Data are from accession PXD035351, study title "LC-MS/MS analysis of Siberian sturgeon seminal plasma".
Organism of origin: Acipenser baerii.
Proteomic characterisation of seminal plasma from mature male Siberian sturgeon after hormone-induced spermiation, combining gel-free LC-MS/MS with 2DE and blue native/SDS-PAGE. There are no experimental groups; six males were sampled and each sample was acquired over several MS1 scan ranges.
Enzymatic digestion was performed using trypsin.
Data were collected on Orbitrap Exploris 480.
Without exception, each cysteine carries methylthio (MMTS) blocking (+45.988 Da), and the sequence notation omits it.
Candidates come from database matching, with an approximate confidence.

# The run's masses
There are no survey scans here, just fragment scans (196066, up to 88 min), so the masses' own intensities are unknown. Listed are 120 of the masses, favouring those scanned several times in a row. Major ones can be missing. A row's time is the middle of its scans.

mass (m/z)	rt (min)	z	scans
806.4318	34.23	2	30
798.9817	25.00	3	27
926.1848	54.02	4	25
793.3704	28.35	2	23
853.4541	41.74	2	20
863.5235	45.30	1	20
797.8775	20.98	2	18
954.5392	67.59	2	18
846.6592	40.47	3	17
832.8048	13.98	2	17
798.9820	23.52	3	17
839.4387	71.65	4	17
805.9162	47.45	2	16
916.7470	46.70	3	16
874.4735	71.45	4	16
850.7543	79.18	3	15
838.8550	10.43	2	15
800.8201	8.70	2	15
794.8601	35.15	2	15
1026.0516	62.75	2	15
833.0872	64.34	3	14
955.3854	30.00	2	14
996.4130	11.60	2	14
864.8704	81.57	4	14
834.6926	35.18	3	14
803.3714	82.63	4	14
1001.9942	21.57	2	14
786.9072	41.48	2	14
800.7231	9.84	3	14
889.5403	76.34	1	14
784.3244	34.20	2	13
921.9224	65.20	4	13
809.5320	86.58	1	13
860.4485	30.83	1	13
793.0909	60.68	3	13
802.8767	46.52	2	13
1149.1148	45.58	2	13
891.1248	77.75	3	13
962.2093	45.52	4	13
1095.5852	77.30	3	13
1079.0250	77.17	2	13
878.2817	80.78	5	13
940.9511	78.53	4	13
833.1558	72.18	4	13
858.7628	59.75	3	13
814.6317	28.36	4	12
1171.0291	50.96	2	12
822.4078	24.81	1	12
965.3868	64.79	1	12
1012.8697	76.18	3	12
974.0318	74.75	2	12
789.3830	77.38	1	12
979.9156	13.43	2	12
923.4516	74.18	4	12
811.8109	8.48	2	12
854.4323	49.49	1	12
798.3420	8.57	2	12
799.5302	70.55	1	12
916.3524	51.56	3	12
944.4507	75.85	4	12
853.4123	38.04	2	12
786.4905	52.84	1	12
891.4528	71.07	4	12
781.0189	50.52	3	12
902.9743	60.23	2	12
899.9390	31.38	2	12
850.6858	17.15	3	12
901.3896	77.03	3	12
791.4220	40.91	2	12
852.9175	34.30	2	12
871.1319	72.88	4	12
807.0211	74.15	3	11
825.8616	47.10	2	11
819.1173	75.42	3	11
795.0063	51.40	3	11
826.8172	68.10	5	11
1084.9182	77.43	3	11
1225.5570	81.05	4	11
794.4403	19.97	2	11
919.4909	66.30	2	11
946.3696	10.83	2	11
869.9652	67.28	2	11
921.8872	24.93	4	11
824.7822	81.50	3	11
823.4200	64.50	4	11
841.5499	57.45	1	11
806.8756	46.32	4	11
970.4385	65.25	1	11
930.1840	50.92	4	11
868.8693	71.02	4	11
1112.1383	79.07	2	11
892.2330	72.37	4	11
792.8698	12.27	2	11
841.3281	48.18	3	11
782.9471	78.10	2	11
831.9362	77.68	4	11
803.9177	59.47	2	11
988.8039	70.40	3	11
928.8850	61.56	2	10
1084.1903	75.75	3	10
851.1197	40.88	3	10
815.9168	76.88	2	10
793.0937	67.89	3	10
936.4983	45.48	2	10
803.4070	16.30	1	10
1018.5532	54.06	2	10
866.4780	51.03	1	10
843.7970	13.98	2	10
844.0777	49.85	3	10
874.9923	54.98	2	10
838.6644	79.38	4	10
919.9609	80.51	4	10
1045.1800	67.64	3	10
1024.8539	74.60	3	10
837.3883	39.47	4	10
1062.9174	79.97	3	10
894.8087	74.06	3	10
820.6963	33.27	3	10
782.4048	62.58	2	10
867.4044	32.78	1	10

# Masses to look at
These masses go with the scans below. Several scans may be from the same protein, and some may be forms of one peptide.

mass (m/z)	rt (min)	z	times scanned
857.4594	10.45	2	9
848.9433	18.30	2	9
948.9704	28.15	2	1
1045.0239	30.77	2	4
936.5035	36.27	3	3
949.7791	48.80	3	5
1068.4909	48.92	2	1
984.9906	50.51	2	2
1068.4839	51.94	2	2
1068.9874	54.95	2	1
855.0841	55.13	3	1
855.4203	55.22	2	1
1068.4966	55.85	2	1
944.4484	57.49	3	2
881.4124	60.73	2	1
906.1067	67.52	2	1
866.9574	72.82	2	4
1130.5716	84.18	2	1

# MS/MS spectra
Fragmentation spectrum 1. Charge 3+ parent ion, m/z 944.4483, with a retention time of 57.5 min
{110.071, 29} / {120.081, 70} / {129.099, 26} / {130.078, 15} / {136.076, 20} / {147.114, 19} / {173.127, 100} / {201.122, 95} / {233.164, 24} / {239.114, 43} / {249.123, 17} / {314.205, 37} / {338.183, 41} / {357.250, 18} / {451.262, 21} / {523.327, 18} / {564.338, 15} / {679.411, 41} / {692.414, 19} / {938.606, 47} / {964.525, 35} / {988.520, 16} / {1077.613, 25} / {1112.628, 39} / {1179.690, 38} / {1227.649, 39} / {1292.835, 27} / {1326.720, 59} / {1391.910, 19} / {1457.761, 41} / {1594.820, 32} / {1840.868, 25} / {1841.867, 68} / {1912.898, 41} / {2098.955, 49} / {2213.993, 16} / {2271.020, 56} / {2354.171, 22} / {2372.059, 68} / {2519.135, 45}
Peptide: SLLFTGDGEAPCHMVDNYRPPQPLK
Confidence: highly likely, 90%
From: Carbonic anhydrase (cahz, A0AAD8LT15, Acipenser oxyrinchus)
Peaks accounted for: {"a(2)": 173.127, "b(2)": 201.122, "imm F": 120.081, "y(11)": 1326.720, "y(6)": 679.411, "y(12)": 1457.761, "y(9)": 1112.628, "y(10)": 1227.649, "b(3)": 314.205, "y(13)": 1594.820, "imm H": 110.071, "y(15)": 1840.868, "imm Y": 136.076, "y(1)": 147.114, "y(3)": 357.250, "internal-FT": 249.123}

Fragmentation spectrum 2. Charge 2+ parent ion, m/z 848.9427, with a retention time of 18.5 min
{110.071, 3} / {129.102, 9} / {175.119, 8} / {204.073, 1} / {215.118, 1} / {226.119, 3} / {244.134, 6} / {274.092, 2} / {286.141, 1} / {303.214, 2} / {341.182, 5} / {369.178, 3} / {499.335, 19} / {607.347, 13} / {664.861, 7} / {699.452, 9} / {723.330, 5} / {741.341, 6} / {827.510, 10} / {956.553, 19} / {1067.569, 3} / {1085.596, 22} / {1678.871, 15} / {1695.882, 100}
Peptide: (pyro)-QSAVDKEEQSLPVKR
Confidence: almost certain, 99%
From: Ovochymase-2-like isoform X1 (OVCH2, A0AAD8D3C3, Acipenser oxyrinchus)
Peaks accounted for: {"y(9)": 1085.596, "y(4)": 499.335, "y(8)": 956.553, "y(10)(2+)": 607.347, "y(7)": 827.510, "y(6)": 699.452, "y(1)": 175.119, "y(11)(2+)": 664.861, "b(7)": 741.341, "a(4)": 341.182, "b(7)-H2O": 723.330, "b(4)": 369.178, "y(2)": 303.214, "internal-AVD": 286.141}

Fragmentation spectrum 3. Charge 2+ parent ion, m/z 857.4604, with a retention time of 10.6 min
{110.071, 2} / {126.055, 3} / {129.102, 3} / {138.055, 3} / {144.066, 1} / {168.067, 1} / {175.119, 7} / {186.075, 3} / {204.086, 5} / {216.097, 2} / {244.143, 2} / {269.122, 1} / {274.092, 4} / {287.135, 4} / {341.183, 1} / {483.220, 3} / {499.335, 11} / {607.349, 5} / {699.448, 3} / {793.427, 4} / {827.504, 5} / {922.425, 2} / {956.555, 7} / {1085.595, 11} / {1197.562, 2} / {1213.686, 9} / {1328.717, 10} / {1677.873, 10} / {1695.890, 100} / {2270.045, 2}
Relative to scan 2, this peptide measures about 17.04 Da heavier. Recurring here: that scan's y(1), y(4), y(6), y(7), y(8), y(9) and y(10)(2+).
Peptide: QSAVDKEEQSLPVKR
Confidence: almost certain, 99%
From: Ovochymase-2-like isoform X1 (OVCH2, A0AAD8D3C3, Acipenser oxyrinchus)
Peaks accounted for: {"y(4)": 499.335, "y(9)": 1085.595, "y(11)": 1328.717, "y(10)": 1213.686, "y(8)": 956.555, "y(1)": 175.119, "y(7)": 827.504, "y(10)(2+)": 607.349, "y(14)(2+)": 793.427, "b(3)": 287.135, "y(6)": 699.448, "b(5)-H2O": 483.220, "b(2)": 216.097, "b(11)-H2O": 1197.562, "b(3)-H2O": 269.122}

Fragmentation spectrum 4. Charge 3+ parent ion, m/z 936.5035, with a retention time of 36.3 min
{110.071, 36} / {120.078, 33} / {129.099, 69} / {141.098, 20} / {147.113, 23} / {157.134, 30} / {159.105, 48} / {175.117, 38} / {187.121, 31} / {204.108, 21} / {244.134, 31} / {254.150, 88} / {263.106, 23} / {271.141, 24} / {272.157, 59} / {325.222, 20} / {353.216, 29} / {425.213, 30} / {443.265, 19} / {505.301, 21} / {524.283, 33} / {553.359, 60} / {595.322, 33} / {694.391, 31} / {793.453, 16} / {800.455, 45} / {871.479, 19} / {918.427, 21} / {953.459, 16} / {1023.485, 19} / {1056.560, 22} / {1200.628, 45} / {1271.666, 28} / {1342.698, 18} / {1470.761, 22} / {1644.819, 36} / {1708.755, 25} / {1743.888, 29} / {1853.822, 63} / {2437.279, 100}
Peptide: LASVPAGGAAVAVVSSGAAAGSGGAAPAKVEEK
Confidence: highly likely, 90%
From: Large ribosomal subunit protein P2 (EOD39_14061, A0A444U488, Acipenser ruthenus)
Peaks accounted for: {"y(29)": 2437.279, "b(3)-H2O": 254.150, "b(3)": 272.157, "y(13)": 1200.628, "y(7)": 800.455, "y(19)": 1644.819, "internal-PAGGAA": 425.213, "a(2)": 157.134, "y(20)": 1743.888, "b(4)-H2O": 353.216, "y(14)": 1271.666, "internal-GAAA": 271.141, "y(1)": 147.113, "y(17)": 1470.761, "y(11)": 1056.560, "y(8)": 871.479, "y(15)": 1342.698}

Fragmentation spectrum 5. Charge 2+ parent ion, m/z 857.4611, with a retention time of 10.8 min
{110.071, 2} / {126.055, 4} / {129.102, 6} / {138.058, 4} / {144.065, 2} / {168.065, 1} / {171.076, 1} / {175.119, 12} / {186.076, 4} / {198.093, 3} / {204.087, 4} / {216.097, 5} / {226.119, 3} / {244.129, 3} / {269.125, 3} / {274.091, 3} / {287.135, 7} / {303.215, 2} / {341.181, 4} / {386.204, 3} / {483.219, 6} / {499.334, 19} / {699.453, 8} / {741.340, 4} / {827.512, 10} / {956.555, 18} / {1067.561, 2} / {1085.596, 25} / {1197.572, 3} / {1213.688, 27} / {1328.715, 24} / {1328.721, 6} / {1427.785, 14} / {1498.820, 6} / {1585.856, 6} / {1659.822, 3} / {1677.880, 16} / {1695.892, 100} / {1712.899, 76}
The same precursor as scan 3 and at about the same time. Shared peaks include scan 3's y(1), y(4), y(6), y(7), y(8), y(9), y(10) and y(11).
Peptide: QSAVDKEEQSLPVKR
Confidence: almost certain, 99%
From: Ovochymase-2-like isoform X1 (OVCH2, A0AAD8D3C3, Acipenser oxyrinchus)
Peaks accounted for: {"y(10)": 1213.688, "y(9)": 1085.596, "y(11)": 1328.715, "y(4)": 499.334, "y(8)": 956.555, "y(12)": 1427.785, "y(1)": 175.119, "y(7)": 827.512, "y(6)": 699.453, "b(3)": 287.135, "y(13)": 1498.820, "b(5)-H2O": 483.219, "y(14)": 1585.856, "b(2)": 216.097, "b(7)-NH3": 741.340, "b(3)-H2O": 269.125, "b(11)-H2O": 1197.572, "internal-DK": 244.129, "b(4)": 386.204, "y(2)": 303.215}

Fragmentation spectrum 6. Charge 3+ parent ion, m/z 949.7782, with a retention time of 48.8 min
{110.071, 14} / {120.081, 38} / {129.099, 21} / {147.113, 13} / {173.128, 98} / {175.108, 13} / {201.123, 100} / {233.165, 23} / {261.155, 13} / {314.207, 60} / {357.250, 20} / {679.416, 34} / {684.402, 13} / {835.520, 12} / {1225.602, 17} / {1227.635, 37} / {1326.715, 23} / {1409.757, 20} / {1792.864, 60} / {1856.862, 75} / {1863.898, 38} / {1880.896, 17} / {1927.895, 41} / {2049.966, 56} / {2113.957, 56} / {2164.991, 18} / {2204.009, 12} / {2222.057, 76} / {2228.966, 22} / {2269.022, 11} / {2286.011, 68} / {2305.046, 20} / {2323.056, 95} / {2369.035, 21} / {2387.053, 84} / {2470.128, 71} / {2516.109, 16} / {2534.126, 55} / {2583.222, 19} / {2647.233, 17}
Compared with scan 1, this peptide measures about 15.99 Da heavier. Shared peaks include scan 1's b(2), b(3), y(1), y(3), y(6) and y(11). Moved by the same mass: that scan's y(15) to 1856.862.
Peptide: SLLFTGDGEAPCHM(ox)VDNYRPPQPLK
Confidence: almost certain, 98%
From: Carbonic anhydrase (cahz, A0AAD8LT15, Acipenser oxyrinchus)
Peaks accounted for: {"b(2)": 201.123, "a(2)": 173.128, "y(21)-CH4SO": 2323.056, "y(21)": 2387.053, "y(15)": 1856.862, "y(22)-CH4SO": 2470.128, "y(20)": 2286.011, "b(3)": 314.207, "y(15)-CH4SO": 1792.864, "y(18)": 2113.957, "y(18)-CH4SO": 2049.966, "y(22)": 2534.126, "y(16)": 1927.895, "imm F": 120.081, "y(16)-CH4SO": 1863.898, "y(6)": 679.416, "y(11)": 1326.715, "y(21)-H2O": 2369.035, "y(3)": 357.250, "y(12)-CH4SO": 1409.757, "y(23)-CH4SO": 2583.222, "y(19)-CH4SO": 2164.991, "y(23)": 2647.233, "y(22)-H2O": 2516.109, "imm H": 110.071, "y(1)": 147.113, "y(7)": 835.520}

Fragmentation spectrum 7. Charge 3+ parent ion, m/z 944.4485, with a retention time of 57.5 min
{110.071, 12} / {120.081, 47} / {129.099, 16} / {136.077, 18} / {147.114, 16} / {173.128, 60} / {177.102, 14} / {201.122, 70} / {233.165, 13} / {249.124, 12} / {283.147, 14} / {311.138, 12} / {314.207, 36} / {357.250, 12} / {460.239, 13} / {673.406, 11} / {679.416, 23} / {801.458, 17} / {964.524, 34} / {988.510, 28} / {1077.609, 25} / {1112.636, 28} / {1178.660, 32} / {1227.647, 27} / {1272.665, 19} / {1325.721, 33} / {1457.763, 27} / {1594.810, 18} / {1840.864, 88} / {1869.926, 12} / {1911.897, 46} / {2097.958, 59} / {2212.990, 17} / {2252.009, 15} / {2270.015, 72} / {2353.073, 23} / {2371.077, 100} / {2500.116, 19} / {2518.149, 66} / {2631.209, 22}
Same precursor as scan 1 and at about the same time. Recurring here: that scan's y(1), y(3), y(6), y(9), y(10), y(12), y(13) and y(15).
Peptide: SLLFTGDGEAPCHMVDNYRPPQPLK
Confidence: almost certain, 99%
From: Carbonic anhydrase (cahz, A0AAD8LT15, Acipenser oxyrinchus)
Peaks accounted for: {"y(21)": 2371.077, "y(15)": 1840.864, "y(20)": 2270.015, "b(2)": 201.122, "y(22)": 2518.149, "a(2)": 173.128, "y(18)": 2097.958, "imm F": 120.081, "y(16)": 1911.897, "b(3)": 314.207, "y(9)": 1112.636, "y(10)": 1227.647, "y(12)": 1457.763, "y(6)": 679.416, "y(21)-H2O": 2353.073, "y(23)": 2631.209, "y(22)-H2O": 2500.116, "y(13)": 1594.810, "imm Y": 136.077, "y(19)": 2212.990, "y(1)": 147.114, "y(20)-H2O": 2252.009, "imm H": 110.071, "y(3)": 357.250, "internal-FT": 249.124}

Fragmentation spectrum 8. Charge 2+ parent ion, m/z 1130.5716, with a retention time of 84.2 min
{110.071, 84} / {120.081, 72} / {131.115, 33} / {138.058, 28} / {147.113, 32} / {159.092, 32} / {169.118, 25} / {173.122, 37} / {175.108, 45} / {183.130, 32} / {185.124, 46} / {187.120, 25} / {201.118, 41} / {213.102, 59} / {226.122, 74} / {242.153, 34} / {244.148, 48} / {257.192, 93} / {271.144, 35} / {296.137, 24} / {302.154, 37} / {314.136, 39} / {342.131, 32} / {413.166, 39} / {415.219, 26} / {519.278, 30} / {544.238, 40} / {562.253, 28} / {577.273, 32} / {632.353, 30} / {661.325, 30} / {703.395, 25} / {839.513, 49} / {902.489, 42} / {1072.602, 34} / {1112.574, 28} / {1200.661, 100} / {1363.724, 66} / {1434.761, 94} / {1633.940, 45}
Peptide: SINPDEAVAYGAAVQAAILSGDK
Confidence: highly likely, 90%
From: Heat shock protein 70 (G1EHI2, Acipenser ruthenus)
Peaks accounted for: {"y(13)": 1200.661, "y(15)": 1434.761, "y(14)": 1363.724, "y(9)": 902.489, "internal-PDEA": 413.166, "y(11)": 1072.602, "internal-PDE": 342.131, "y(1)": 147.113, "y(5)": 519.278, "y(7)": 703.395}

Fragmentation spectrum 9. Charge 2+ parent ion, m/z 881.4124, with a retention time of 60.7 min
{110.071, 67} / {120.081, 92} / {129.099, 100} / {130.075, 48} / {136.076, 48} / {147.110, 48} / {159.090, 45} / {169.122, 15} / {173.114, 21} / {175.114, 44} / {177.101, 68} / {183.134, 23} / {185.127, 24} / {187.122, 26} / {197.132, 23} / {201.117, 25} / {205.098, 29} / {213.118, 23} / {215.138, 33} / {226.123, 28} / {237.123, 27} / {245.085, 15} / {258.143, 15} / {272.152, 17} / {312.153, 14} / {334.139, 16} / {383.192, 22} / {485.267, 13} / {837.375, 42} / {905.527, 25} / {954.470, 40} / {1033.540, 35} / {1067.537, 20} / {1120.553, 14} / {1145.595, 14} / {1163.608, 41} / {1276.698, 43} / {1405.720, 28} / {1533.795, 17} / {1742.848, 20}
Peptide: TYDEWLGQGYMASLK
Confidence: about even, 60%
Alternatives: other [about even, 40%]
From: Melanotransferrin (A0A6B9VVN8, Acipenser ruthenus), if the peptide is right
Peaks accounted for: {"imm Y": 136.076, "imm W": 159.090, "y(9)": 954.470, "a(2)": 237.123, "y(10)": 1067.537}

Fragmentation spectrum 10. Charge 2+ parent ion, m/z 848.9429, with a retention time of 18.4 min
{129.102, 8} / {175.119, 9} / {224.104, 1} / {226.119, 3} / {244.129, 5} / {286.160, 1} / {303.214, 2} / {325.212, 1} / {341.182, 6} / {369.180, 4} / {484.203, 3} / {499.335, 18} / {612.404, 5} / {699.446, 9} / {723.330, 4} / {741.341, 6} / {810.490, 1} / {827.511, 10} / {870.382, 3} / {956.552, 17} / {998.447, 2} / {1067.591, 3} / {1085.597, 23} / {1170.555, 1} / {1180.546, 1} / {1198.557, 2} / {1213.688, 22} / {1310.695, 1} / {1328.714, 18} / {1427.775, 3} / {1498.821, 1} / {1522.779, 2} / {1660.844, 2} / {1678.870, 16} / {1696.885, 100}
The same precursor as scan 2 and at about the same time. The peaks in common include scan 2's b(7), y(1), y(2), y(4), y(6), y(7), y(8) and y(9).
Peptide: (pyro)-QSAVDKEEQSLPVKR
Confidence: almost certain, 99%
From: Ovochymase-2-like isoform X1 (OVCH2, A0AAD8D3C3, Acipenser oxyrinchus)
Peaks accounted for: {"precursor": 1696.885, "y(9)": 1085.597, "y(10)": 1213.688, "y(11)": 1328.714, "y(4)": 499.335, "y(8)": 956.552, "y(7)": 827.511, "y(6)": 699.446, "y(1)": 175.119, "b(7)": 741.341, "a(4)": 341.182, "internal-DK": 244.129, "b(7)-H2O": 723.330, "b(4)": 369.180, "b(8)": 870.382, "y(12)": 1427.775, "y(9)-H2O": 1067.591, "b(5)": 484.203, "y(2)": 303.214, "b(11)": 1198.557, "b(14)": 1522.779, "b(9)": 998.447, "y(7)-NH3": 810.490, "y(13)": 1498.821, "b(11)-H2O": 1180.546, "y(11)-H2O": 1310.695, "a(11)": 1170.555}

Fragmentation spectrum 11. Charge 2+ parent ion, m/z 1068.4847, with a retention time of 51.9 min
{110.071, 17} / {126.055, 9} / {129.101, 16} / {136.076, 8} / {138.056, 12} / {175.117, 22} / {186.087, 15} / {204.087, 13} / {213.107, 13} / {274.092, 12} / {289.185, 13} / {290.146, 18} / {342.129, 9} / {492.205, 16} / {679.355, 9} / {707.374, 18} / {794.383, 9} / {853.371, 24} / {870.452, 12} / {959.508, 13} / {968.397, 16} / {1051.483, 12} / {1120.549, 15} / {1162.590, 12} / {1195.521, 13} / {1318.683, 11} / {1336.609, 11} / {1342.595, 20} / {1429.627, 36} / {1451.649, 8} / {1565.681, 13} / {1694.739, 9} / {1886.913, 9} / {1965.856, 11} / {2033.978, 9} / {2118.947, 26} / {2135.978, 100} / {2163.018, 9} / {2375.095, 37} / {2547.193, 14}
Peptide: GILNN(deam)GHSFQVDFVDSDDR
Confidence: highly likely, 85%
Alternatives: GILN(deam)NGHSFQVDFVDSDDR [less likely, 10%]
The peaks do not settle the modification site.
From: Carbonic anhydrase (cahz, A0AAD8LT15, Acipenser oxyrinchus)
Peaks accounted for (first sequence): {"precursor": 2135.978, "y(12)": 1429.627, "y(7)": 853.371, "y(1)": 175.117, "y(11)": 1342.595, "y(2)": 290.146, "imm H": 110.071, "y(4)": 492.205, "y(8)": 968.397, "y(10)": 1195.521, "y(17)": 1965.856, "b(8)": 794.383}

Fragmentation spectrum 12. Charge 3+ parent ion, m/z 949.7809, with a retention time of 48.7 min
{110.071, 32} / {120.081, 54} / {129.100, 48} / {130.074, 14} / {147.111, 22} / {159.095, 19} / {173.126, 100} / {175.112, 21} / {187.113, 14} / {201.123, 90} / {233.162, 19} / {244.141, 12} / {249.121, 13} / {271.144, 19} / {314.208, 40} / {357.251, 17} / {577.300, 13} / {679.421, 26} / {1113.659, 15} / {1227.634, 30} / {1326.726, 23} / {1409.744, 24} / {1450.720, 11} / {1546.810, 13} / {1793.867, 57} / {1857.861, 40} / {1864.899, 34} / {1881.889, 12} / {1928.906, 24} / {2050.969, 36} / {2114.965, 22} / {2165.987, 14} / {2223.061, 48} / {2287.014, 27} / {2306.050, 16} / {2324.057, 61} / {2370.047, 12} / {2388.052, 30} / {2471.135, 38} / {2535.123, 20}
Same precursor as scan 6 and at about the same time. Shared peaks include that scan's b(2), b(3), y(1), y(3), y(6) and y(11).
Peptide: SLLFTGDGEAPCHM(ox)VDNYRPPQPLK
Confidence: highly likely, 90%
From: Carbonic anhydrase (cahz, A0AAD8LT15, Acipenser oxyrinchus)
Peaks accounted for: {"a(2)": 173.126, "b(2)": 201.123, "imm F": 120.081, "b(3)": 314.208, "imm H": 110.071, "y(10)": 1227.634, "y(6)": 679.421, "y(11)": 1326.726, "y(1)": 147.111, "y(3)": 357.251, "y(13)-CH4SO": 1546.810, "y(21)-NH3": 2370.047}

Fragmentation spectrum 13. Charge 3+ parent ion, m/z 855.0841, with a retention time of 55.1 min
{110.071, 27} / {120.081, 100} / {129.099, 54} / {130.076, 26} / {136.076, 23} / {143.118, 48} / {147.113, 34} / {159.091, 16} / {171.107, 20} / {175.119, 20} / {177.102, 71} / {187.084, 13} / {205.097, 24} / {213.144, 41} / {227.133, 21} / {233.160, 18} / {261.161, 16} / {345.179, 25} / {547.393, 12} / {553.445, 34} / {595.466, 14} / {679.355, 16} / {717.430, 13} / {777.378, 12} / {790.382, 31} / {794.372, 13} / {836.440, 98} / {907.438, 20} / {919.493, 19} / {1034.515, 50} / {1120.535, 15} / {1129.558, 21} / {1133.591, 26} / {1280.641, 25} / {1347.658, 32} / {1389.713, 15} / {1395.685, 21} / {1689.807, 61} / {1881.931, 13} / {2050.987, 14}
Against scan 11, the neutral mass is about 427.28 Da heavier. Recurring here: scan 11's b(8). Shifted by that mass: scan 11's y(2) to 717.430 (y(6) here), y(4) to 919.493 (y(8) here), y(7) to 1280.641 (y(11) here), y(8) to 1395.685 (y(12) here).
Peptide: GILNN(deam)GHSFQVDFVDSDDRSVLK
Confidence: more likely than not, 75%
Alternatives: GILN(deam)NGHSFQVDFVDSDDRSVLK [less likely, 10%]; other [less likely, 15%]
From: Carbonic anhydrase (cahz, A0AAD8LT15, Acipenser oxyrinchus)
Peaks accounted for (first sequence): {"imm F": 120.081, "y(9)": 1034.515, "a(2)": 143.118, "y(1)": 147.113, "imm H": 110.071, "y(10)": 1133.591, "y(11)": 1280.641, "y(12)": 1395.685, "y(8)": 919.493, "y(18)": 2050.987, "b(8)": 794.372, "y(6)": 717.430}

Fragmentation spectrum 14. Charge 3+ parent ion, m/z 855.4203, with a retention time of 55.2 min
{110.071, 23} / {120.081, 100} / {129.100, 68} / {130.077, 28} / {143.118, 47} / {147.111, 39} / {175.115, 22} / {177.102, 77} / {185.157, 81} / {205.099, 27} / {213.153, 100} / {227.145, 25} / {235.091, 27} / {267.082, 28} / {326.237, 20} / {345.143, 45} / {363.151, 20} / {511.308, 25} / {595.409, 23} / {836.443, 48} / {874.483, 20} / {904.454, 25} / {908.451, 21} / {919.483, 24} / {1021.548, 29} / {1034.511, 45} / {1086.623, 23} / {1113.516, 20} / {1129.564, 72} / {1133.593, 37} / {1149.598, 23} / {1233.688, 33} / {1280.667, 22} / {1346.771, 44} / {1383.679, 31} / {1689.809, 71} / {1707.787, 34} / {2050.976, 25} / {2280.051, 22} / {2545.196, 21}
Peptide: GILNN(deam)GHSFQVDFVDSDDRSVLK at M+1
Confidence: more likely than not, 70%
Alternatives: GILN(deam)NGHSFQVDFVDSDDRSVLK at M+1 [less likely, 15%]; other [less likely, 15%]
From: Carbonic anhydrase (cahz, A0AAD8LT15, Acipenser oxyrinchus), if the peptide is right
Peaks accounted for (first sequence): {"imm F": 120.081, "a(2)": 143.118, "y(9)": 1034.511, "y(1)": 147.111, "y(10)": 1133.593, "y(18)": 2050.976, "y(8)": 919.483, "imm H": 110.071, "y(20)": 2280.051, "y(11)": 1280.667}

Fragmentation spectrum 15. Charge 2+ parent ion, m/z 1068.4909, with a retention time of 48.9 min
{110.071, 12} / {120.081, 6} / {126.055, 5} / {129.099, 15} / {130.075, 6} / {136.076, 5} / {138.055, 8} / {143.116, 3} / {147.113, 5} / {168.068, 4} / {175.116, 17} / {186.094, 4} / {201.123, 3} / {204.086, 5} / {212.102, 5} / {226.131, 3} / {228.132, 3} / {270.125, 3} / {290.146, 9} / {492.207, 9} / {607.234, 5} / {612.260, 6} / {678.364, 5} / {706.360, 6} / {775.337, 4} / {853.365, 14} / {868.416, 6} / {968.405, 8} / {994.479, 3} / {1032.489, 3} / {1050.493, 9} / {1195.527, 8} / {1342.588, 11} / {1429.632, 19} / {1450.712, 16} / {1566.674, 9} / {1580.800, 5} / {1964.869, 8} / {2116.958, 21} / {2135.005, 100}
Peptide: GILNNGHSFQVDFVDSDDR at M+1
Confidence: almost certain, 98%
From: Carbonic anhydrase (cahz, A0AAD8LT15, Acipenser oxyrinchus)
Peaks accounted for: {"y(12)": 1429.632, "y(1)": 175.116, "y(7)": 853.365, "imm H": 110.071, "y(11)": 1342.588, "b(10)-H2O": 1050.493, "y(13)": 1566.674, "y(2)": 290.146, "y(4)": 492.207, "y(17)": 1964.869, "y(8)": 968.405, "y(10)": 1195.527, "imm F": 120.081, "b(7)": 706.360, "a(7)": 678.364, "y(5)": 607.234, "y(13)-NH3(2+)": 775.337, "a(2)": 143.116}

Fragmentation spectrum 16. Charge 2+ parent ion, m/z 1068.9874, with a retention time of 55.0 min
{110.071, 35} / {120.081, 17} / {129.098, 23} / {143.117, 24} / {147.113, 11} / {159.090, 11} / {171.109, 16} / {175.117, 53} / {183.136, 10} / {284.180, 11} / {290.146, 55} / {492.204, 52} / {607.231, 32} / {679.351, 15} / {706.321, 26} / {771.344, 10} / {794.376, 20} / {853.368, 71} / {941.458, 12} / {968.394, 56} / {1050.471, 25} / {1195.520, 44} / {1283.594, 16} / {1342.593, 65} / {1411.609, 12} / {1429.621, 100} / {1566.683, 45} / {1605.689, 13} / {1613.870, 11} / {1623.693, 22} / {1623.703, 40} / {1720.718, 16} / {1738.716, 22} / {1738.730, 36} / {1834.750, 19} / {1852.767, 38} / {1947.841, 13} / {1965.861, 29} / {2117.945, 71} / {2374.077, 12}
Peptide: GILNN(deam)GHSFQVDFVDSDDR at M+1
Confidence: highly likely, 85%
Alternatives: other [less likely, 15%]
From: Carbonic anhydrase (cahz, A0AAD8LT15, Acipenser oxyrinchus)
Peaks accounted for: {"y(12)": 1429.621, "y(7)": 853.368, "y(11)": 1342.593, "y(8)": 968.394, "y(2)": 290.146, "y(1)": 175.117, "y(4)": 492.204, "y(13)": 1566.683, "y(10)": 1195.520, "y(14)": 1623.703, "y(16)": 1852.767, "y(15)": 1738.730, "imm H": 110.071, "y(5)": 607.231, "y(17)": 1965.861, "a(2)": 143.117, "b(8)": 794.376, "y(16)-H2O": 1834.750, "imm F": 120.081, "b(12)": 1283.594, "y(15)-H2O": 1720.718, "y(17)-H2O": 1947.841, "y(14)-H2O": 1605.689, "y(12)-H2O": 1411.609}

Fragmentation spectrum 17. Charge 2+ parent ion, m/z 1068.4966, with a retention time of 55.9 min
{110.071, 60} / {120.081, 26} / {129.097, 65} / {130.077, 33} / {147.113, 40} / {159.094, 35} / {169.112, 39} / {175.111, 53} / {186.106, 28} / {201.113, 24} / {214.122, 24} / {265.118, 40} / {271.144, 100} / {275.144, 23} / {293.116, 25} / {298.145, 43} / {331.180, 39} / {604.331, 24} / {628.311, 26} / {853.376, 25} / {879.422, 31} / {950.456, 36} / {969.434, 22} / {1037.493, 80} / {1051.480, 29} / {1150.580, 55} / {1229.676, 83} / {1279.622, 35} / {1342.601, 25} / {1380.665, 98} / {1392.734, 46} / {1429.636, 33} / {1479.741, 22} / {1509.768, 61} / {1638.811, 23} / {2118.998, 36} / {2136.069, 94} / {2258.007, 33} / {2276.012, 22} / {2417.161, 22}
Peptide: GILNNGHSFQVDFVDSDDR at M+1
Confidence: about even, 50%
Alternatives: GILNN(deam)GHSFQVDFVDSDDR [less likely, 5%]; EYLDFGAGERRLQFCSAK [less likely, 5%]; other [about even, 40%]
From: Carbonic anhydrase (cahz, A0AAD8LT15, Acipenser oxyrinchus), if the peptide is right
Peaks accounted for (first sequence): {"imm H": 110.071, "b(11)-NH3": 1150.580, "y(12)": 1429.636, "b(10)-NH3": 1051.480, "imm F": 120.081, "y(7)": 853.376, "y(11)": 1342.601}

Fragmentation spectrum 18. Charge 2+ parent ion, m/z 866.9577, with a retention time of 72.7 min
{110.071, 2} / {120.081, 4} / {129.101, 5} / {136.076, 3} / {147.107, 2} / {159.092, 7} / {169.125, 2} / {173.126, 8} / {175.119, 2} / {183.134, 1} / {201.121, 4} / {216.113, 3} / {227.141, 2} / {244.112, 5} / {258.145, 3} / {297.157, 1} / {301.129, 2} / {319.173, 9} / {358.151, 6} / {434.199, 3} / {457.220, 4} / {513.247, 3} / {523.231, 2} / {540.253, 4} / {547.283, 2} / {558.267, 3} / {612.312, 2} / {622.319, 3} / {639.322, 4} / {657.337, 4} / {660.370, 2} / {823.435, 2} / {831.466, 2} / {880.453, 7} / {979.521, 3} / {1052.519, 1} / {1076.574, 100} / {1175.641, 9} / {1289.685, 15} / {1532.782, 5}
Peptide: TVGWNVPVGYLIDSGR
Confidence: almost certain, 99%
From: Melanotransferrin (A0A6B9VVN8, Acipenser ruthenus)
Peaks accounted for: {"y(10)": 1076.574, "y(12)": 1289.685, "y(11)": 1175.641, "y(3)": 319.173, "y(8)": 880.453, "imm W": 159.092, "internal-GWN": 358.151, "y(14)": 1532.782, "b(2)": 201.121, "internal-VGWN": 457.220, "b(5)-H2O": 540.253, "b(6)-H2O": 639.322, "b(6)": 657.337, "y(9)": 979.521, "b(5)": 558.267, "y(4)": 434.199, "b(3)": 258.145, "imm Y": 136.076, "y(6)": 660.370, "internal-WN": 301.129, "y(1)": 175.119, "y(7)": 823.435, "y(5)": 547.283}

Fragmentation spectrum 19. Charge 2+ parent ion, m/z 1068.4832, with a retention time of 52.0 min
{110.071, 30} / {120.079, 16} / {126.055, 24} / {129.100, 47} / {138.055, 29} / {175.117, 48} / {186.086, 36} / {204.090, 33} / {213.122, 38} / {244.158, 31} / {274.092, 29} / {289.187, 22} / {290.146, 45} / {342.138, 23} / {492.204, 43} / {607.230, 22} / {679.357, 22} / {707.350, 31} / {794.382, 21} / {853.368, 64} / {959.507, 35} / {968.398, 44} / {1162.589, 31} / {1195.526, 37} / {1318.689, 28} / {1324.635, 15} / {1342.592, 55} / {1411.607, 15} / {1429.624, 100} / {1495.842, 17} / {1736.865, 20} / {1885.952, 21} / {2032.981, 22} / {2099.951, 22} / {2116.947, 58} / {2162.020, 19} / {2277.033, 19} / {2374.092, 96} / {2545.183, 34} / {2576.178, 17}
Same precursor as scan 11 and at about the same time. Shared peaks include that scan's y(1), y(2), y(4), y(7), y(8), y(10), y(11) and y(12).
Peptide: GILNN(deam)GHSFQVDFVDSDDR
Confidence: highly likely, 90%
Alternatives: GILN(deam)NGHSFQVDFVDSDDR [less likely, 10%]
The peaks do not settle the modification site.
From: Carbonic anhydrase (cahz, A0AAD8LT15, Acipenser oxyrinchus)
Peaks accounted for (first sequence): {"y(12)": 1429.624, "y(7)": 853.368, "y(11)": 1342.592, "y(1)": 175.117, "y(2)": 290.146, "y(8)": 968.398, "y(4)": 492.204, "y(10)": 1195.526, "b(7)": 707.350, "imm H": 110.071, "y(5)": 607.230, "a(7)": 679.357, "b(8)": 794.382, "imm F": 120.079, "y(12)-H2O": 1411.607}

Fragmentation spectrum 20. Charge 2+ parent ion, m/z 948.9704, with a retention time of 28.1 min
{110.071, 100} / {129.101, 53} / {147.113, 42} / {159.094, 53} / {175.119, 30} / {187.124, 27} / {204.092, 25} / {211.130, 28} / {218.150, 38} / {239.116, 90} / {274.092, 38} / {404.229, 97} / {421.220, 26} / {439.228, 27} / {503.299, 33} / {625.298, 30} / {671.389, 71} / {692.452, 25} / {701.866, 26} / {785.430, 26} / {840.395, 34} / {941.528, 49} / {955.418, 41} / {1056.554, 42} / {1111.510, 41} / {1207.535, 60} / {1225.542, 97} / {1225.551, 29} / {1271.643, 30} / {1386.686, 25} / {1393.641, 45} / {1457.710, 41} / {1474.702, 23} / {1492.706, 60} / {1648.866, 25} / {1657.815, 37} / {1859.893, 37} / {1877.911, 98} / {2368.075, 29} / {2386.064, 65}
Peptide: HTTVADNTN(deam)GVNPAVWAK at M+1
Confidence: highly likely, 90%
From: Melanotransferrin (A0A6B9VVN8, Acipenser ruthenus)
Peaks accounted for: {"imm H": 110.071, "b(12)": 1225.542, "y(3)": 404.229, "b(2)": 239.116, "y(6)": 671.389, "b(12)-H2O": 1207.535, "b(15)": 1492.706, "y(1)-H2O": 129.101, "imm W": 159.094, "y(9)": 941.528, "b(14)": 1393.641, "y(10)": 1056.554, "y(1)": 147.113, "y(14)": 1457.710, "b(11)": 1111.510, "b(9)": 955.418, "y(2)": 218.150, "y(16)": 1657.815, "b(8)": 840.395, "y(4)": 503.299, "b(6)": 625.298, "y(12)": 1271.643, "b(4)": 439.228, "b(4)-H2O": 421.220, "y(7)": 785.430, "y(13)": 1386.686, "b(15)-H2O": 1474.702}

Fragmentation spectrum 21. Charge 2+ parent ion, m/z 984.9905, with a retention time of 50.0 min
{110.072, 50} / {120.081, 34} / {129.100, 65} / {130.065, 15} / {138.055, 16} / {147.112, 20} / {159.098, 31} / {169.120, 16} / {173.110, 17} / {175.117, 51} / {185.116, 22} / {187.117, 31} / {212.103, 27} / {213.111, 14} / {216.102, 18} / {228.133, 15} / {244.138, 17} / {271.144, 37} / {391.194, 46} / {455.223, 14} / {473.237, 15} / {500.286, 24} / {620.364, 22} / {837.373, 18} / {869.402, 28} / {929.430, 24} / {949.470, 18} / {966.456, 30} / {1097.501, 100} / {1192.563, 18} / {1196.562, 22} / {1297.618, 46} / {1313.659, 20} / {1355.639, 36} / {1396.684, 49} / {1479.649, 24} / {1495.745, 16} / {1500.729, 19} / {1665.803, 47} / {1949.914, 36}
Peptide: SVTNAVVTVPAYFNDSQR at M+1
Confidence: highly likely, 90%
From: Heat shock protein 70 (G1EHI2, Acipenser ruthenus)
Peaks accounted for: {"y(9)": 1097.501, "y(1)": 175.117, "y(12)": 1396.684, "b(16)": 1665.803, "y(11)": 1297.618, "imm F": 120.081, "y(7)": 929.430, "y(10)": 1196.562, "y(13)": 1495.745, "b(5)": 473.237, "b(5)-H2O": 455.223}

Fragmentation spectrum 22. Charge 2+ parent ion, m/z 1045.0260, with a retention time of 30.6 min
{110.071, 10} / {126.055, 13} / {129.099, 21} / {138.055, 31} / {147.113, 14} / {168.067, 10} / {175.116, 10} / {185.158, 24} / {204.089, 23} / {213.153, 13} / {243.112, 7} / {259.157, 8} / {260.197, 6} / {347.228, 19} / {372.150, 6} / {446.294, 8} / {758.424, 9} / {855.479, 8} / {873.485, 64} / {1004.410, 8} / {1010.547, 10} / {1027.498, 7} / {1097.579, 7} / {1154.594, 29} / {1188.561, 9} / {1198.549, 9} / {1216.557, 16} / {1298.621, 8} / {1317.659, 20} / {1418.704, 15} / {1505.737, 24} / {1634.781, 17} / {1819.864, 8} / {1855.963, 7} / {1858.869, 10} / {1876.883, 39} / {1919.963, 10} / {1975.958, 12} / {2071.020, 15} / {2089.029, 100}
Peptide: IVGGQESTYGSHPWQ(deam)ISLK at M+1
Confidence: less likely, 35%
Alternatives: IVGGQESTYGSHPWQISLK at M+2 [less likely, 25%]; other [about even, 40%]
Either deamidation, or the instrument picked a heavier isotope.
From: Ovochymase-2-like isoform X1 (OVCH2, A0AAD8D3C3, Acipenser oxyrinchus), if the peptide is right
Peaks accounted for (first sequence): {"y(3)": 347.228, "b(12)": 1216.557, "y(1)": 147.113, "imm H": 110.071, "y(17)-NH3": 1858.869, "b(12)-H2O": 1198.549, "a(12)": 1188.561, "y(2)": 260.197}

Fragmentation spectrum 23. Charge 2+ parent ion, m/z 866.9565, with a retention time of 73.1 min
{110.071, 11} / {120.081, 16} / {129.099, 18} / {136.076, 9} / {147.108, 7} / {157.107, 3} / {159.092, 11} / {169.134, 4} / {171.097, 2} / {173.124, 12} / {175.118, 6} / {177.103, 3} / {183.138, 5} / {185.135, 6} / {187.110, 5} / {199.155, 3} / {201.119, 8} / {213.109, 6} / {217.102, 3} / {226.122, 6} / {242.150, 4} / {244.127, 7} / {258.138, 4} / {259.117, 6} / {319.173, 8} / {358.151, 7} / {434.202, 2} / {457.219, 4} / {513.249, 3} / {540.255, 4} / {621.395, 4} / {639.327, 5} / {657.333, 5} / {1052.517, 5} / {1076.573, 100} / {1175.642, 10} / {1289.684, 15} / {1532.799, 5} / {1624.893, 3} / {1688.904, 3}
The same precursor as scan 18 and at about the same time. Shared peaks include that scan's b(6), y(1), y(3), y(4), y(10), y(11), y(12) and y(14).
Peptide: TVGWNVPVGYLIDSGR
Confidence: highly likely, 90%
From: Melanotransferrin (A0A6B9VVN8, Acipenser ruthenus)
Peaks accounted for: {"y(10)": 1076.573, "y(12)": 1289.684, "imm W": 159.092, "y(11)": 1175.642, "imm Y": 136.076, "y(3)": 319.173, "internal-GWN": 358.151, "y(1)": 175.118, "b(6)-H2O": 639.327, "b(6)": 657.333, "y(14)": 1532.799, "b(5)-H2O": 540.255, "internal-VGWN": 457.219, "y(1)-H2O": 157.107, "y(4)": 434.202}

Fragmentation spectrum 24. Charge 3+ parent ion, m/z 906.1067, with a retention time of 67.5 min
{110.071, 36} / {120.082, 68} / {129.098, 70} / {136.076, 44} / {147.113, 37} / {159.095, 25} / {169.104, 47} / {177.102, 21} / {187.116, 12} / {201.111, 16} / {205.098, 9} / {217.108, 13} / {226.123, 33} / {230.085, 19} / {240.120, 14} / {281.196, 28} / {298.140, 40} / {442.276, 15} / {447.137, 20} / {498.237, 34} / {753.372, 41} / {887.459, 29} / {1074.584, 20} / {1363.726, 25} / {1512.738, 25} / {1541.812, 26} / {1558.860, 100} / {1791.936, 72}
Peptide: no reliable match

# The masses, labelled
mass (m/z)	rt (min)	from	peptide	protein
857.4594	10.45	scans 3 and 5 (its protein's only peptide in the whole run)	QSAVDKEEQSLPVKR	OVCH2 (rests on one peptide)
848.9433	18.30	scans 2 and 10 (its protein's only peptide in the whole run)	(pyro)-QSAVDKEEQSLPVKR	OVCH2 (rests on one peptide)
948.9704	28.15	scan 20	HTTVADNTN(deam)GVNPAVWAK at M+1	Melanotransferrin (A0A6B9VVN8)
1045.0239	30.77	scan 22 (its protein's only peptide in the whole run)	IVGGQESTYGSHPWQ(deam)ISLK at M+1 (only a guess)	OVCH2, if the peptide is right (rests on one peptide)
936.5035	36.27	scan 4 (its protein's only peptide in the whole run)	LASVPAGGAAVAVVSSGAAAGSGGAAPAKVEEK	Large ribosomal subunit protein P2 (A0A444U488) (rests on one peptide)
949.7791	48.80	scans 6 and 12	SLLFTGDGEAPCHM(ox)VDNYRPPQPLK	cahz
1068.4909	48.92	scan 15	GILNNGHSFQVDFVDSDDR at M+1	cahz
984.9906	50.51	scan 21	SVTNAVVTVPAYFNDSQR at M+1	Heat shock protein 70 (G1EHI2)
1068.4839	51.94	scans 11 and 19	GILNN(deam)GHSFQVDFVDSDDR (site uncertain)	cahz
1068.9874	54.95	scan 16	GILNN(deam)GHSFQVDFVDSDDR at M+1	cahz
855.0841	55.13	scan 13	GILNN(deam)GHSFQVDFVDSDDRSVLK (uncertain)	cahz
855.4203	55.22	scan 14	GILNN(deam)GHSFQVDFVDSDDRSVLK at M+1 (uncertain)	cahz, if the peptide is right
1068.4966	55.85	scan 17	GILNNGHSFQVDFVDSDDR at M+1 (uncertain)	cahz, if the peptide is right
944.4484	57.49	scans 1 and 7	SLLFTGDGEAPCHMVDNYRPPQPLK	cahz
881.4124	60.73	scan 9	TYDEWLGQGYMASLK (uncertain)	Melanotransferrin (A0A6B9VVN8), if the peptide is right
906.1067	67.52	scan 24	unknown	-
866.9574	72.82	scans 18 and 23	TVGWNVPVGYLIDSGR	Melanotransferrin (A0A6B9VVN8)
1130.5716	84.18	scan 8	SINPDEAVAYGAAVQAAILSGDK	Heat shock protein 70 (G1EHI2)

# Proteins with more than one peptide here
- Scans 1, 6, 7, 11, 12, 13, 15, 16 and 19: 3 peptides of Carbonic anhydrase (cahz, A0AAD8LT15, Acipenser oxyrinchus). These scans cover residues 58-80 and 228-252 of its 261 residues. Scans 14 and 17 may belong here too.
- Scans 8 and 21: 2 peptides of Heat shock protein 70 (G1EHI2, Acipenser ruthenus). These scans cover residues 138-155 and 362-384 of its 646 residues.
- Scans 18, 20 and 23: 2 peptides of Melanotransferrin (A0A6B9VVN8, Acipenser ruthenus). These scans cover residues 138-153 and 231-248 of its 734 residues. Scan 9 may belong here too.